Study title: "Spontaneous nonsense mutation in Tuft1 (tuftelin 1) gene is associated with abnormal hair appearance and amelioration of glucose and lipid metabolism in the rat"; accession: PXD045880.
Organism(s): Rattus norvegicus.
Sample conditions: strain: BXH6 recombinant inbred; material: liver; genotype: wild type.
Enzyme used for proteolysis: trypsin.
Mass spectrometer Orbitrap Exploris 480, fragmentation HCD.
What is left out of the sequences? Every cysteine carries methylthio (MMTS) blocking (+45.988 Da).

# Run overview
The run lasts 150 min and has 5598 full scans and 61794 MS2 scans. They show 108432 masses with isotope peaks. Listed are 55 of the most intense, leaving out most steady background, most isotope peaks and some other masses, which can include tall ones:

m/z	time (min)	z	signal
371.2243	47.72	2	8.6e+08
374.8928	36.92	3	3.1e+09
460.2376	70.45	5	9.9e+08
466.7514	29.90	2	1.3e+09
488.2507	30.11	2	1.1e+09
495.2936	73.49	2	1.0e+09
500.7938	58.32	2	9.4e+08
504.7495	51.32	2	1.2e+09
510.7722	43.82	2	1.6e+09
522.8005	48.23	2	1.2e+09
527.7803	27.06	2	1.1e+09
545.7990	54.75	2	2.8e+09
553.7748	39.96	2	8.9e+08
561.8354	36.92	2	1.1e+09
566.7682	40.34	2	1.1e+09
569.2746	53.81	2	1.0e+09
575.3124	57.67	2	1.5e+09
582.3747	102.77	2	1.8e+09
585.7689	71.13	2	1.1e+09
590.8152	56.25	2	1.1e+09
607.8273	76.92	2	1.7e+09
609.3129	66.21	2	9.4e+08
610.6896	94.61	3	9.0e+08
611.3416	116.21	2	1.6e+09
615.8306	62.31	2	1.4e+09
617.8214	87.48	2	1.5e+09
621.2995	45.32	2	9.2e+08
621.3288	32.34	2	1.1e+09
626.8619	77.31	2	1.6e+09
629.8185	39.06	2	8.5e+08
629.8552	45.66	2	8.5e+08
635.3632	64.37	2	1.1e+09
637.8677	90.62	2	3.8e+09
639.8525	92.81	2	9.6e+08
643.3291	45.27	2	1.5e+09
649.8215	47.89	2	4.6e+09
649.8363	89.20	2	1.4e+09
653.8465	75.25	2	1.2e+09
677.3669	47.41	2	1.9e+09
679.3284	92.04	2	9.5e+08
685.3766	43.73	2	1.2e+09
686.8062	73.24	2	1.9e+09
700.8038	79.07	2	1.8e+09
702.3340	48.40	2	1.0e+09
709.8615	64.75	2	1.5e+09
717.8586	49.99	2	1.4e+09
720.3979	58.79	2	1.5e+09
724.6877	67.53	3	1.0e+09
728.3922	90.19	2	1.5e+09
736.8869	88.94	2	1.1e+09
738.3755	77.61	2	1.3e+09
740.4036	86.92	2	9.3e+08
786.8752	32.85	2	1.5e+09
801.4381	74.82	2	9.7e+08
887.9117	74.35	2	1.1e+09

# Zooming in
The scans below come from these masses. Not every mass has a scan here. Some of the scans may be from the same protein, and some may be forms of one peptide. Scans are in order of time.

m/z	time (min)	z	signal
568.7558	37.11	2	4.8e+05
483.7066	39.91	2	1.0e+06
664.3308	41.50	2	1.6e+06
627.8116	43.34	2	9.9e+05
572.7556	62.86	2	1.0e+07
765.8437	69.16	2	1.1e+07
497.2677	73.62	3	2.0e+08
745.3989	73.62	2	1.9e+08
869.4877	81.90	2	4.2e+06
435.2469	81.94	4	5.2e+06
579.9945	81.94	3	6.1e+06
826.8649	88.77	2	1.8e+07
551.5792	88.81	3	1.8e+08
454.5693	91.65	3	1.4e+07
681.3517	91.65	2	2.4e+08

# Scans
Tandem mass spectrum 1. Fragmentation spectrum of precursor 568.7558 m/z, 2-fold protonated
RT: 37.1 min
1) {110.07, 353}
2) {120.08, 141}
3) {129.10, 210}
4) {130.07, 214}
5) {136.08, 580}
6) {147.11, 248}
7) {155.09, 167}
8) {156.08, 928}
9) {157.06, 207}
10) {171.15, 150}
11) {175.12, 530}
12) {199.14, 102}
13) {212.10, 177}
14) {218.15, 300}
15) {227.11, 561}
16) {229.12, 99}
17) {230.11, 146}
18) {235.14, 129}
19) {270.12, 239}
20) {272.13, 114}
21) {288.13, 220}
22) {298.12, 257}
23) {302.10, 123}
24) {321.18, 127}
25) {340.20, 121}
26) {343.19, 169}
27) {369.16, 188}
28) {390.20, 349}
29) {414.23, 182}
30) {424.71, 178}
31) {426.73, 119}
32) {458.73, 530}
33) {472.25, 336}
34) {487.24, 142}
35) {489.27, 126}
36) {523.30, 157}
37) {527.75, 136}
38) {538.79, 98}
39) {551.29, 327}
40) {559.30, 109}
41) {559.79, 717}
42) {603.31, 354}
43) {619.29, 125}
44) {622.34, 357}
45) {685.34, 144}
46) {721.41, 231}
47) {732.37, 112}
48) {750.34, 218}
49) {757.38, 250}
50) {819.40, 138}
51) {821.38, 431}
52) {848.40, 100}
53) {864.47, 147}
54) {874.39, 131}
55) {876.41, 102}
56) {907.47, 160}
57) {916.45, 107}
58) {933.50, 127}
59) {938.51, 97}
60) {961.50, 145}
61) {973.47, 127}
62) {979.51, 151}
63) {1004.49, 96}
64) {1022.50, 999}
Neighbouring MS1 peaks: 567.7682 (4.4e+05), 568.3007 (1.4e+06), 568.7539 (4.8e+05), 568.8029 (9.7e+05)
Peaks accounted for:
mz,ion
147.11,y(1) +K
218.15,y(2) +A
390.20,y(4) +GD
489.27,y(5) +V
603.31,y(6) +N
750.34,y(7) +M[+15.9949]
821.38,y(8) +A
129.10,y(1)-H2O
757.38,y(8)-CH4SO
298.12,b(2)-H2O
369.16,b(3)-H2O
288.13,a(2)
Peptide: EWAM[+15.9949]NVGDAK
How sure: 0.99
Looks chimeric with: RDYLHYIR, charge 2, m/z 568.30; its peaks: y(1) 175.12, b(2) 272.13, b(5) 685.34, b(6) 848.40, y(6) 864.47, y(7) 979.51

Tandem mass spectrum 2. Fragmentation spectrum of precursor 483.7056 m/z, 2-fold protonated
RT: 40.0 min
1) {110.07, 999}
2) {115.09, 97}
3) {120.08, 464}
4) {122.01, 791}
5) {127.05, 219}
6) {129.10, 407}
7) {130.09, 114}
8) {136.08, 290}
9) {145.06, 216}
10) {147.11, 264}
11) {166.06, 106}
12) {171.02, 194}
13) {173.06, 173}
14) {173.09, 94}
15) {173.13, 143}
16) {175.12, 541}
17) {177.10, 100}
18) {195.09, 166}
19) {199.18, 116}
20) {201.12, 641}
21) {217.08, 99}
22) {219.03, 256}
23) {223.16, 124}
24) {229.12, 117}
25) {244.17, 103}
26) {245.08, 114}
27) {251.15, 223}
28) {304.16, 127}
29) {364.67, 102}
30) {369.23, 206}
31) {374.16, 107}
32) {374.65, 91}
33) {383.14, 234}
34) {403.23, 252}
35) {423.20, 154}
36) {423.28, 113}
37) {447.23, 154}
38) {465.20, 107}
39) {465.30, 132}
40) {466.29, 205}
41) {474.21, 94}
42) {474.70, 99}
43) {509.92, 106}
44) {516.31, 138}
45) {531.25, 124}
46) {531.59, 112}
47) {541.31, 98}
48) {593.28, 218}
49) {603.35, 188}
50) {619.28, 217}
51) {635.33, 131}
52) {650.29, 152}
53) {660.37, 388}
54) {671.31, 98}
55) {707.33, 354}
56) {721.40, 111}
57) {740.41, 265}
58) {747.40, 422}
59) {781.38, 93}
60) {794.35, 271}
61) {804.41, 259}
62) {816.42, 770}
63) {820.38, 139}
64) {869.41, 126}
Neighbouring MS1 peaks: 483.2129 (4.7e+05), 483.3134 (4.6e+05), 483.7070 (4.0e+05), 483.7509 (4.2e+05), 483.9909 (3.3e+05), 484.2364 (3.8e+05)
Peaks accounted for:
mz,ion
147.11,y(1) +K
383.14,y(3) +SC
593.28,y(5) +PL
650.29,y(6) +G
707.33,y(7) +G
794.35,y(8) +S
173.06,b(2) +GD
671.31,b(8)
129.10,y(1)-H2O
130.09,y(1)-NH3
145.06,a(2)
474.70,prec-H2O^2+
Peptide: GDSGGPLSCK
How sure: 0.99

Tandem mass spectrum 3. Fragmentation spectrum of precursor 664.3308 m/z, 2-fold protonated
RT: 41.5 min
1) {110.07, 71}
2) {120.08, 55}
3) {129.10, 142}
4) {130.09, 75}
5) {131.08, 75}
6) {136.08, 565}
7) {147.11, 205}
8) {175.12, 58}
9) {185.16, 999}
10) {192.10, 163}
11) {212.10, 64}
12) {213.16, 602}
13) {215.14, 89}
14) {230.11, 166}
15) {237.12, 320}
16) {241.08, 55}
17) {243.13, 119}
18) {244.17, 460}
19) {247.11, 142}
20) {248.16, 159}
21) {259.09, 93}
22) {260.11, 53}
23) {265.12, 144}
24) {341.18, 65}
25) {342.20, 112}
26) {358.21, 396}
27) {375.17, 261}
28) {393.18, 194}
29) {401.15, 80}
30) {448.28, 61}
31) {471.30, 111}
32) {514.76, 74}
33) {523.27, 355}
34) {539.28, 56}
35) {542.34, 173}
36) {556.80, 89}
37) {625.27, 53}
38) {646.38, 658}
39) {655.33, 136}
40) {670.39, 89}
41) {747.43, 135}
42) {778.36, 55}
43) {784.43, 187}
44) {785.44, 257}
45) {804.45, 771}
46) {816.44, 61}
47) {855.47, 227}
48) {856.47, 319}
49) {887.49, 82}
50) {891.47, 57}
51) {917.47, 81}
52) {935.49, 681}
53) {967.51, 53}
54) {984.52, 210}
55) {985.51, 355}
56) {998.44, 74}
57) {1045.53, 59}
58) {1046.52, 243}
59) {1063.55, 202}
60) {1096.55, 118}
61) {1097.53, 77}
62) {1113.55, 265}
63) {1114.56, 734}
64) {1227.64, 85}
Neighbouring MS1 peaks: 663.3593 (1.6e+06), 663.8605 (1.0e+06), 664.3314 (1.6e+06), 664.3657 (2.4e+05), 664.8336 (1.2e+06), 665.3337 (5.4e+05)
Peaks accounted for:
mz,ion
147.11,y(1) +K
248.16,y(2) +T
448.28,y(4) +SI
646.38,y(6) +PT
747.43,y(7) +T
804.45,y(8) +G
935.49,y(9) +M
1063.55,y(10) +Q
265.12,b(2) +YT
393.18,b(3) +Q
129.10,y(1)-H2O
130.09,y(1)-NH3
917.47,y(9)-H2O
1045.53,y(10)-H2O
1046.52,y(10)-NH3
523.27,y(10)-H2O^2+
247.11,b(2)-H2O
375.17,b(3)-H2O
237.12,a(2)
655.33,prec-H2O^2+
212.10,int TQ-H2O
215.14,int IT
230.11,int TQ
260.11,int QM
136.08,imm. Y
Peptide: YTQMGTPTSITK
How sure: 0.99
Looks chimeric with: VLEEANQAINPK, charge 2, m/z 663.36; its peaks: b(2) 213.16, y(2) 244.17, b(3) 342.20, y(3) 358.21, y(7) 784.43, y(8) 855.47, y(9) 984.52, y(10) 1113.55

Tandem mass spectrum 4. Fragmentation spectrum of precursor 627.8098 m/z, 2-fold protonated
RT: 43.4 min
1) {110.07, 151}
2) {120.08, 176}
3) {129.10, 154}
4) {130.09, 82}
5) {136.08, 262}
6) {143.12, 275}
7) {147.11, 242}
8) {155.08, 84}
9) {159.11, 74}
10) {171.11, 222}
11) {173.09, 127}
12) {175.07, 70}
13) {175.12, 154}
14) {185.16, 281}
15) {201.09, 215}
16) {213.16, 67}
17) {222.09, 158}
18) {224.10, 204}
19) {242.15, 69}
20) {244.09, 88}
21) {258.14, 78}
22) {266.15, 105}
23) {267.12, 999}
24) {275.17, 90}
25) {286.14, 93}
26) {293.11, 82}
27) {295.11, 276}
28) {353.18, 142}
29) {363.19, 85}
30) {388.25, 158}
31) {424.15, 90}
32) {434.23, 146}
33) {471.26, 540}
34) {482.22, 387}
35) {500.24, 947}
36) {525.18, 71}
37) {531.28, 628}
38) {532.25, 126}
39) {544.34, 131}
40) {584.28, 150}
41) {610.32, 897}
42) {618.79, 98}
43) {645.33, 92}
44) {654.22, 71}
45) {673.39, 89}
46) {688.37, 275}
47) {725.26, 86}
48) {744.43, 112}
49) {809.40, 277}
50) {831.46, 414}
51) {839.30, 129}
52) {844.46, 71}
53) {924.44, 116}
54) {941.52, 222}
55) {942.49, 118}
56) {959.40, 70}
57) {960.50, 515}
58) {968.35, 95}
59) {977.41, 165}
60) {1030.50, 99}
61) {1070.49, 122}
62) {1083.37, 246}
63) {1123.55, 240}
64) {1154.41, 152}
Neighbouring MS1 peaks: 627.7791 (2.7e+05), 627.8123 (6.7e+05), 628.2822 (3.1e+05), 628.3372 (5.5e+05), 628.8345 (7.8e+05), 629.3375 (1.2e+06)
Peaks accounted for:
mz,ion
147.11,y(1) +K
275.17,y(2) +Q
388.25,y(3) +I
544.34,y(5) +GV
673.39,y(6) +E
744.43,y(7) +A
831.46,y(8) +S
960.50,y(9) +E
1123.55,y(10) +Y
295.11,b(2) +MY
424.15,b(3) +E
129.10,y(1)-H2O
130.09,y(1)-NH3
258.14,y(2)-NH3
942.49,y(9)-H2O
267.12,a(2)
618.79,prec-H2O^2+
286.14,int EGV
136.08,imm. Y
Peptide: MYESAEGVIQK
How sure: 0.99

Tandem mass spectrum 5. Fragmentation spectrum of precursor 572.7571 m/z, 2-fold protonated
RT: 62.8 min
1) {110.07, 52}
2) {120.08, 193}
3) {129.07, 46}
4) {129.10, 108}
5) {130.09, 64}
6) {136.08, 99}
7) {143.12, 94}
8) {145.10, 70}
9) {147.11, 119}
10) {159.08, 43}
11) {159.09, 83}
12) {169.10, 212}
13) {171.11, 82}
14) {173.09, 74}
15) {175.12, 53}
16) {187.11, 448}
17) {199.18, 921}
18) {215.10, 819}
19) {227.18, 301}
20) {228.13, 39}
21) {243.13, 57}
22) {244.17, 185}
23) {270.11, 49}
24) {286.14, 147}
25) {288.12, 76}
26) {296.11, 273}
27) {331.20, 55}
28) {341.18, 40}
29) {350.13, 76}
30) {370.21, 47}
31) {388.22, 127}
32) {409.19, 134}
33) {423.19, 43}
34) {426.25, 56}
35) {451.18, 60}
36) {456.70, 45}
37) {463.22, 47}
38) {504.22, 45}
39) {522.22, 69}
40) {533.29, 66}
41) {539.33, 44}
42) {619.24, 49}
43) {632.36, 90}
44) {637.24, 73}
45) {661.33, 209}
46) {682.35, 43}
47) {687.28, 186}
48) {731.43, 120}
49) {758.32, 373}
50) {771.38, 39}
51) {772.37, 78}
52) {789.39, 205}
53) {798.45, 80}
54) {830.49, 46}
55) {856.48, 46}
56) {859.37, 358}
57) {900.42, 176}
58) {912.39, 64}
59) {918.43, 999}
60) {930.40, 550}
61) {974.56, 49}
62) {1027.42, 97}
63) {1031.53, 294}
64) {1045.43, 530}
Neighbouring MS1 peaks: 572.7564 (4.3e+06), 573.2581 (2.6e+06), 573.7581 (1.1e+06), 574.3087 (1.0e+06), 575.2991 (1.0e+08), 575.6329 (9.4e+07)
Peaks accounted for:
mz,ion
147.11,y(1) +K
296.11,y(2) +C
409.19,y(3) +I
687.28,y(5) +DY
758.32,y(6) +A
859.37,y(7) +T
930.40,y(8) +A
1045.43,y(9) +D
215.10,b(2) +VD
286.14,b(3) +A
129.10,y(1)-H2O
130.09,y(1)-NH3
912.39,y(8)-H2O
456.70,y(8)-H2O^2+
1027.42,y(9)-H2O
187.11,a(2)
145.10,int AT-CO
173.09,int AT
270.11,int DAT-H2O
288.12,int DAT
350.13,int ADY
451.18,int TADY
136.08,imm. Y
Peptide: VDATADYICK
How sure: 0.99

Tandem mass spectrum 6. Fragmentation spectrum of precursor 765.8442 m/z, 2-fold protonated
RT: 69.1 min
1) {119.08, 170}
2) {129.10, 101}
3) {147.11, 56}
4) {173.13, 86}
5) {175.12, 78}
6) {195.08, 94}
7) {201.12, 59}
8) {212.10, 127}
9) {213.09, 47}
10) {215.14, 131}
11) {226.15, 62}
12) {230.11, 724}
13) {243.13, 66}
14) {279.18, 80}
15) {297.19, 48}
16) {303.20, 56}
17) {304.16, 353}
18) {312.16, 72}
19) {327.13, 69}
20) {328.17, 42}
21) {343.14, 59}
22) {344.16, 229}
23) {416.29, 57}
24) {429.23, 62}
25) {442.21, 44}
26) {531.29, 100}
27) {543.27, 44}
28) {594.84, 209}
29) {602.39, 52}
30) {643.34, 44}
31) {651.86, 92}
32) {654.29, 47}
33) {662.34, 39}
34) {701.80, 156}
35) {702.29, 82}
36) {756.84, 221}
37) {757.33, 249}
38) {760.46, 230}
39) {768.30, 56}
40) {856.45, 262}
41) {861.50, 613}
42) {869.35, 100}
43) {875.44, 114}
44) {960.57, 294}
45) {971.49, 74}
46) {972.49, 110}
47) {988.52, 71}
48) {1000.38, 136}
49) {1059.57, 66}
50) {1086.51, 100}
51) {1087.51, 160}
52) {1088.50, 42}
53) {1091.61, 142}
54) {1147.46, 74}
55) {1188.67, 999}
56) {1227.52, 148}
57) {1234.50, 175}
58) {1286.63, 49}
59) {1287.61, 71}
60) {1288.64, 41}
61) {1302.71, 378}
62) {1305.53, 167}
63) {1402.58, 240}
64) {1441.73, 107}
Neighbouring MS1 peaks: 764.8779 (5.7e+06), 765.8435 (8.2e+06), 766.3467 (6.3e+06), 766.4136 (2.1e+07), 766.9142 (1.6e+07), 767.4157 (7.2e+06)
Peaks accounted for:
mz,ion
175.12,y(1) +R
304.16,y(2) +E
768.30,y(6)
869.35,y(7) +T
1000.38,y(8) +M
1147.46,y(9) +F
1234.50,y(10) +S
1305.53,y(11) +A
1402.58,y(12) +P
701.80,y(12)^2+
226.15,b(2) +KP
297.19,b(3) +A
531.29,b(5) +SF
1227.52,b(11)
279.18,b(3)-H2O
756.84,prec-H2O^2+
757.33,prec-NH3^2+
Peptide: KPASFMTSICDER
How sure: 0.99
Looks chimeric with: TQNPMVTGTSVLGVK, charge 2, m/z 766.41; its peaks: y(1) 147.11, b(2) 230.11, y(3) 303.20, b(3) 344.16, y(4) 416.29, y(6) 602.39, y(8) 760.46, y(9) 861.50, y(10) 960.57, y(11) 1091.61, y(12) 1188.67, y(13) 1302.71

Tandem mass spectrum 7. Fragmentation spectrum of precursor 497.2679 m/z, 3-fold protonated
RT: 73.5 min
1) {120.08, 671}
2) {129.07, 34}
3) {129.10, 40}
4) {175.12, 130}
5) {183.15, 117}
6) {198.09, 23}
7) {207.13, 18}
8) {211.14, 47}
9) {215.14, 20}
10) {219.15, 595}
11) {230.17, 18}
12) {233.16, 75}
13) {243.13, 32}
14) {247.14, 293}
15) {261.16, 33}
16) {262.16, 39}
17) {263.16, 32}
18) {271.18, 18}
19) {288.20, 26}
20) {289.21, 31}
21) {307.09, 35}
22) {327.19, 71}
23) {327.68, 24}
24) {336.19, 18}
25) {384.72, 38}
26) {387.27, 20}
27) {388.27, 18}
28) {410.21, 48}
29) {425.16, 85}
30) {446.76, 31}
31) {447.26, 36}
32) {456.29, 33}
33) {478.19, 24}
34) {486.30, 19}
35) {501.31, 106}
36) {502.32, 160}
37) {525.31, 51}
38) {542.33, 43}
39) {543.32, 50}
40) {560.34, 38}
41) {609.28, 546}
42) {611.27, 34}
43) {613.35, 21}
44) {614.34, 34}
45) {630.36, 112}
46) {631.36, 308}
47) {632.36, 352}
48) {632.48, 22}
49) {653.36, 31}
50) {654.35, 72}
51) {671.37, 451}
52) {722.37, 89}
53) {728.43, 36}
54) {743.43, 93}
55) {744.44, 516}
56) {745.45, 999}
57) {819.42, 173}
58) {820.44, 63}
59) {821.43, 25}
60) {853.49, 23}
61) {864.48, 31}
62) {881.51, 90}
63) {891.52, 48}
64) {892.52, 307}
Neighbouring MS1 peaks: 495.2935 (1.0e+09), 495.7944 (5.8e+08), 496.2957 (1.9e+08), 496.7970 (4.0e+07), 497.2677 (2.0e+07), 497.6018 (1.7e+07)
Peaks accounted for:
mz,ion
175.12,y(1) +R
425.16,y(3) +TC
609.28,y(5) +IA
722.37,y(6) +L
819.42,y(7) +P
410.21,y(7)^2+
456.29,b(4)
543.32,b(5) +S
671.37,b(6) +Q
336.19,b(6)^2+
384.72,b(7)^2+ +P
881.51,b(8) +L
307.09,y(2)-NH3
478.19,y(4)-H2O
211.14,b(2)-NH3
525.31,b(5)-H2O
263.16,b(5)-H2O^2+
653.36,b(6)-H2O
654.35,b(6)-NH3
327.19,b(6)-H2O^2+
327.68,b(6)-NH3^2+
864.48,b(8)-NH3
Peptide: KVDLSQPLIATCR
How sure: 0.99

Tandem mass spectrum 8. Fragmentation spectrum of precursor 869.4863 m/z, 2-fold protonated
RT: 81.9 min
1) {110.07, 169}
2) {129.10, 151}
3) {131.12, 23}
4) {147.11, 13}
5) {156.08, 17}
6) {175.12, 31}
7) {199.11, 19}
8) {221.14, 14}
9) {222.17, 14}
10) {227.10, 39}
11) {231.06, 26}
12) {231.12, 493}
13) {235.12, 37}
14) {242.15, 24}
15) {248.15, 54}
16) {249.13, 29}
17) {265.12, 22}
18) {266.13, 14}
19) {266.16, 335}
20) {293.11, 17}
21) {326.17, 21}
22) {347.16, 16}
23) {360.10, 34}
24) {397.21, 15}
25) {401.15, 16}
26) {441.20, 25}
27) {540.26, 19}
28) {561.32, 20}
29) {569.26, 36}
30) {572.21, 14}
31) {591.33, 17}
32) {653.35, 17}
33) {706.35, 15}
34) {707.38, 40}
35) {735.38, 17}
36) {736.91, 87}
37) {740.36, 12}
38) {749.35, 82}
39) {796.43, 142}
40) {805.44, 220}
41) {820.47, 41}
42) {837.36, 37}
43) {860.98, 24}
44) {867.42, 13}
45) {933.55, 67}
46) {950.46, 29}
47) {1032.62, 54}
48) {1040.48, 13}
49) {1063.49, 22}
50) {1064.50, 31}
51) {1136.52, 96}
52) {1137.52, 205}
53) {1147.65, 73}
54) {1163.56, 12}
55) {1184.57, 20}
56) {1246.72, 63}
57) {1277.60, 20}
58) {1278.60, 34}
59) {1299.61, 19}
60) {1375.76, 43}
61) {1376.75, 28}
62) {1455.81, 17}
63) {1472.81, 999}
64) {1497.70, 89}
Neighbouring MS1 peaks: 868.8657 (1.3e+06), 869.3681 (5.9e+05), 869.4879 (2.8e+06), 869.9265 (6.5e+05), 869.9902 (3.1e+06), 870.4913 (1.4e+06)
Peaks accounted for:
mz,ion
175.12,y(1) +R
707.38,y(6)
820.47,y(7) +I
933.55,y(8) +L
1032.62,y(9) +V
1147.65,y(10) +D
1246.72,y(11) +V
1375.76,y(12) +E
1472.81,y(13) +P
736.91,y(13)^2+
805.44,y(14)^2+ +H
266.16,b(2) +KH
591.33,b(5) +PEV
706.35,b(6) +D
796.43,y(14)-H2O^2+
248.15,b(2)-H2O
249.13,b(2)-NH3
860.98,prec-NH3^2+
199.11,int PE-CO
227.10,int PE
235.12,int HP
441.20,int PEVD
540.26,int PEVDV
653.35,int PEVDVL
110.07,imm. H
Peptide: KHPEVDVLINFASLR
How sure: 0.99

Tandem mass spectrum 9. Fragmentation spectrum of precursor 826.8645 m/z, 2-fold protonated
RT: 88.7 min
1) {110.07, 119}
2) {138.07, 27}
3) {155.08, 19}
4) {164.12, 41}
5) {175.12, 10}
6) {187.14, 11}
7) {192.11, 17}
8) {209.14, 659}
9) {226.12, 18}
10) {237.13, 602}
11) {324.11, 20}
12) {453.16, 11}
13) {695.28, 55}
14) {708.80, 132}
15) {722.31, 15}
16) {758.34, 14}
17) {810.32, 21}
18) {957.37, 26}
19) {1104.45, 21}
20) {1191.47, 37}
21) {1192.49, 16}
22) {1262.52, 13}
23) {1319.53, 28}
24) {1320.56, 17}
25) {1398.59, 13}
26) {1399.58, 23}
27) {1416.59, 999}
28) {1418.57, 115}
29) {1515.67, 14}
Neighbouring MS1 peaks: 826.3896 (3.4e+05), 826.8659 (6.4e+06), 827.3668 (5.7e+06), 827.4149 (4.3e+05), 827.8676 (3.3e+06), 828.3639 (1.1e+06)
Peaks accounted for:
mz,ion
175.12,y(1) +R
324.11,y(2) +C
453.16,y(3) +E
695.28,y(5) +IE
810.32,y(6) +D
957.37,y(7) +F
1104.45,y(8) +F
1191.47,y(9) +S
1262.52,y(10) +A
1319.53,y(11) +G
1416.59,y(12) +P
708.80,y(12)^2+
1515.67,y(13) +V
758.34,y(13)^2+
237.13,b(2) +HV
1398.59,y(12)-H2O
1399.58,y(12)-NH3
209.14,a(2)
155.08,int PG
226.12,int PGA
110.07,imm. H
Peptide: HVPGASFFDIEECR
How sure: 0.99

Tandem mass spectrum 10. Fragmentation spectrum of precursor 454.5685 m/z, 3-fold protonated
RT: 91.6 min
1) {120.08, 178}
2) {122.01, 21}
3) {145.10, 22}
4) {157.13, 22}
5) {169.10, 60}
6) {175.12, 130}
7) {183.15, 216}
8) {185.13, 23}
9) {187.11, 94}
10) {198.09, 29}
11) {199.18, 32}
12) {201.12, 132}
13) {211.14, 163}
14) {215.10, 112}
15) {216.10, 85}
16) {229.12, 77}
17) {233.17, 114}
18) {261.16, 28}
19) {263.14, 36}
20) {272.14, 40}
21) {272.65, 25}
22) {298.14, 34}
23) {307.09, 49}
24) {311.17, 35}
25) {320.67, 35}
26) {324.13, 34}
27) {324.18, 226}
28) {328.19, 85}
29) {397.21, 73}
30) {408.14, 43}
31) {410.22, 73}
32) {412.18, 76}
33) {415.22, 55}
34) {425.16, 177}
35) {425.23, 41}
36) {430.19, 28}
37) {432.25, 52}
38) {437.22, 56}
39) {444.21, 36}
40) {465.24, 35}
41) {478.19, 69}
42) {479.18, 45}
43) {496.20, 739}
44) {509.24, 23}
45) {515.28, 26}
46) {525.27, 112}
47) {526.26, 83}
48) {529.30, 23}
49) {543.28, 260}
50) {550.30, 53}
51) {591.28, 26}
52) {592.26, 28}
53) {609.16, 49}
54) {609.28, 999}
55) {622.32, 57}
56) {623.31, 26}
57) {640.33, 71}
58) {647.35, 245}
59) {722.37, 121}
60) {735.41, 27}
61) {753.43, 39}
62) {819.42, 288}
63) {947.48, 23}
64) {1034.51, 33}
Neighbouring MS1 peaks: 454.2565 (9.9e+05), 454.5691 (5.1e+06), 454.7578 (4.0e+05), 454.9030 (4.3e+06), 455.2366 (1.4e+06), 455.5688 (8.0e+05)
Compared with scan 7, the neutral mass is about 128.10 Da lighter. The peaks in common include scan 7's y(1), y(3), y(5), y(6), y(7) and y(7)^2+. Shifted by that mass: scan 7's b(4) to 328.19 (b(3) here), b(5) to 415.22 (b(4) here), b(6) to 543.28 (b(5) here).
Peaks accounted for:
mz,ion
175.12,y(1) +R
425.16,y(3) +TC
496.20,y(4) +A
609.28,y(5) +I
722.37,y(6) +L
819.42,y(7) +P
410.22,y(7)^2+
947.48,y(8) +Q
1034.51,y(9) +S
215.10,b(2) +VD
328.19,b(3) +L
415.22,b(4) +S
543.28,b(5) +Q
640.33,b(6) +P
753.43,b(7) +L
307.09,y(2)-NH3
408.14,y(3)-NH3
478.19,y(4)-H2O
479.18,y(4)-NH3
591.28,y(5)-H2O
592.26,y(5)-NH3
465.24,y(8)-H2O^2+
397.21,b(4)-H2O
525.27,b(5)-H2O
526.26,b(5)-NH3
622.32,b(6)-H2O
623.31,b(6)-NH3
735.41,b(7)-H2O
187.11,a(2)
515.28,a(5)
157.13,int IA-CO
183.15,int PL-CO
185.13,int IA
198.09,int SQ-H2O
201.12,int LS
211.14,int PL
216.10,int SQ
229.12,int DL
444.21,int DLSQ
Peptide: VDLSQPLIATCR
How sure: 0.99

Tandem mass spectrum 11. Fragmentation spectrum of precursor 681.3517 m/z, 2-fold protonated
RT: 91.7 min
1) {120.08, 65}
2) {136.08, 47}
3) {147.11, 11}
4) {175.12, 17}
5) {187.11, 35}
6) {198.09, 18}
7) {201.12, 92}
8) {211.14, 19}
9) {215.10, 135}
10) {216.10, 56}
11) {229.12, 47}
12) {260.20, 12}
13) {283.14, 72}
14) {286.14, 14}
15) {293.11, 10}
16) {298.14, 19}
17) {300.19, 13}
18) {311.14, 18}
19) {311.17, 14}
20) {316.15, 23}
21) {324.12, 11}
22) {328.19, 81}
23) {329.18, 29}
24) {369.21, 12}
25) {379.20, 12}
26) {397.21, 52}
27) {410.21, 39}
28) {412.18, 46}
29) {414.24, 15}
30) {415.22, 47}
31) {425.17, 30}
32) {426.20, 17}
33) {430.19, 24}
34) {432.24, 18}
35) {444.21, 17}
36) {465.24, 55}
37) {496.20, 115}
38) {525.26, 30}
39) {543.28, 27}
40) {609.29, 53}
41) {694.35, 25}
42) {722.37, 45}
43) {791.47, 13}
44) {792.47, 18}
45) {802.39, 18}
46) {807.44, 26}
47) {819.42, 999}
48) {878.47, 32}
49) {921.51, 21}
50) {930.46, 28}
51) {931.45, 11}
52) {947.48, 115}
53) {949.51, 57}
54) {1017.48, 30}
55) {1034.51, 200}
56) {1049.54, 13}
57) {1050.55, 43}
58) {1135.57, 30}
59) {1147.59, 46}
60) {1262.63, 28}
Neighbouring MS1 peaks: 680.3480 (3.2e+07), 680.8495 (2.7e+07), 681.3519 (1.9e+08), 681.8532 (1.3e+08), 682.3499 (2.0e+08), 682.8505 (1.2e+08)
The same neutral mass as scan 10, in a different charge state and at about the same time. The peaks in common include that scan's y(3), y(4), y(5), y(6), y(7), y(7)^2+, y(8) and y(9).
Peaks accounted for:
mz,ion
175.12,y(1) +R
324.12,y(2) +C
425.17,y(3) +T
496.20,y(4) +A
609.29,y(5) +I
722.37,y(6) +L
819.42,y(7) +P
410.21,y(7)^2+
947.48,y(8) +Q
1034.51,y(9) +S
1147.59,y(10) +L
1262.63,y(11) +D
215.10,b(2) +VD
328.19,b(3) +L
415.22,b(4) +S
543.28,b(5) +Q
802.39,y(7)-NH3
930.46,y(8)-NH3
465.24,y(8)-H2O^2+
1017.48,y(9)-NH3
397.21,b(4)-H2O
187.11,a(2)
300.19,a(3)
198.09,int SQ-H2O
201.12,int LS
211.14,int PL
216.10,int SQ
229.12,int DL
298.14,int DLS-H2O
311.17,int LSQ-H2O
316.15,int DLS
329.18,int LSQ
444.21,int DLSQ
Peptide: VDLSQPLIATCR
How sure: 0.99

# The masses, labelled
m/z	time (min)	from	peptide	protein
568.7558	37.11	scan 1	EWAM[+15.9949]NVGDAK	Comt
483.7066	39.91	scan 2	GDSGGPLSCK	F11
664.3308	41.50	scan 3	YTQMGTPTSITK	F11
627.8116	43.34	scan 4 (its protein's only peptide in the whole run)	MYESAEGVIQK	Gimap4 (rests on one peptide)
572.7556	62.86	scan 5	VDATADYICK	Acly
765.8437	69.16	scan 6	KPASFMTSICDER	Acly
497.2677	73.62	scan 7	KVDLSQPLIATCR	Tst
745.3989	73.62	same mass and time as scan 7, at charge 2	KVDLSQPLIATCR	Tst
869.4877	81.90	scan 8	KHPEVDVLINFASLR	Acly
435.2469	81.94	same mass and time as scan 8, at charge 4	KHPEVDVLINFASLR	Acly
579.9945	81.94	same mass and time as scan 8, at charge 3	KHPEVDVLINFASLR	Acly
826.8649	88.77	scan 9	HVPGASFFDIEECR	Tst
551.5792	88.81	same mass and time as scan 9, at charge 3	HVPGASFFDIEECR	Tst
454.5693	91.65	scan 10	VDLSQPLIATCR	Tst
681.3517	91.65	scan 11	VDLSQPLIATCR	Tst

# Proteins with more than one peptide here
- Scans 2 and 3: 2 peptides of Coagulation factor XI (F11, A0A0G2K4I9). These scans cover residues 169-180 and 538-547 of its 590 residues.
- Scans 5, 6 and 8: 3 peptides of ATP-citrate synthase (Acly, P16638). These scans cover residues 221-230, 561-575 and 835-847 of its 1100 residues.
- Scans 7, 9, 10 and 11: 3 peptides of Thiosulfate sulfurtransferase (Tst, P24329). These scans cover residues 52-65 and 237-249 of its 297 residues.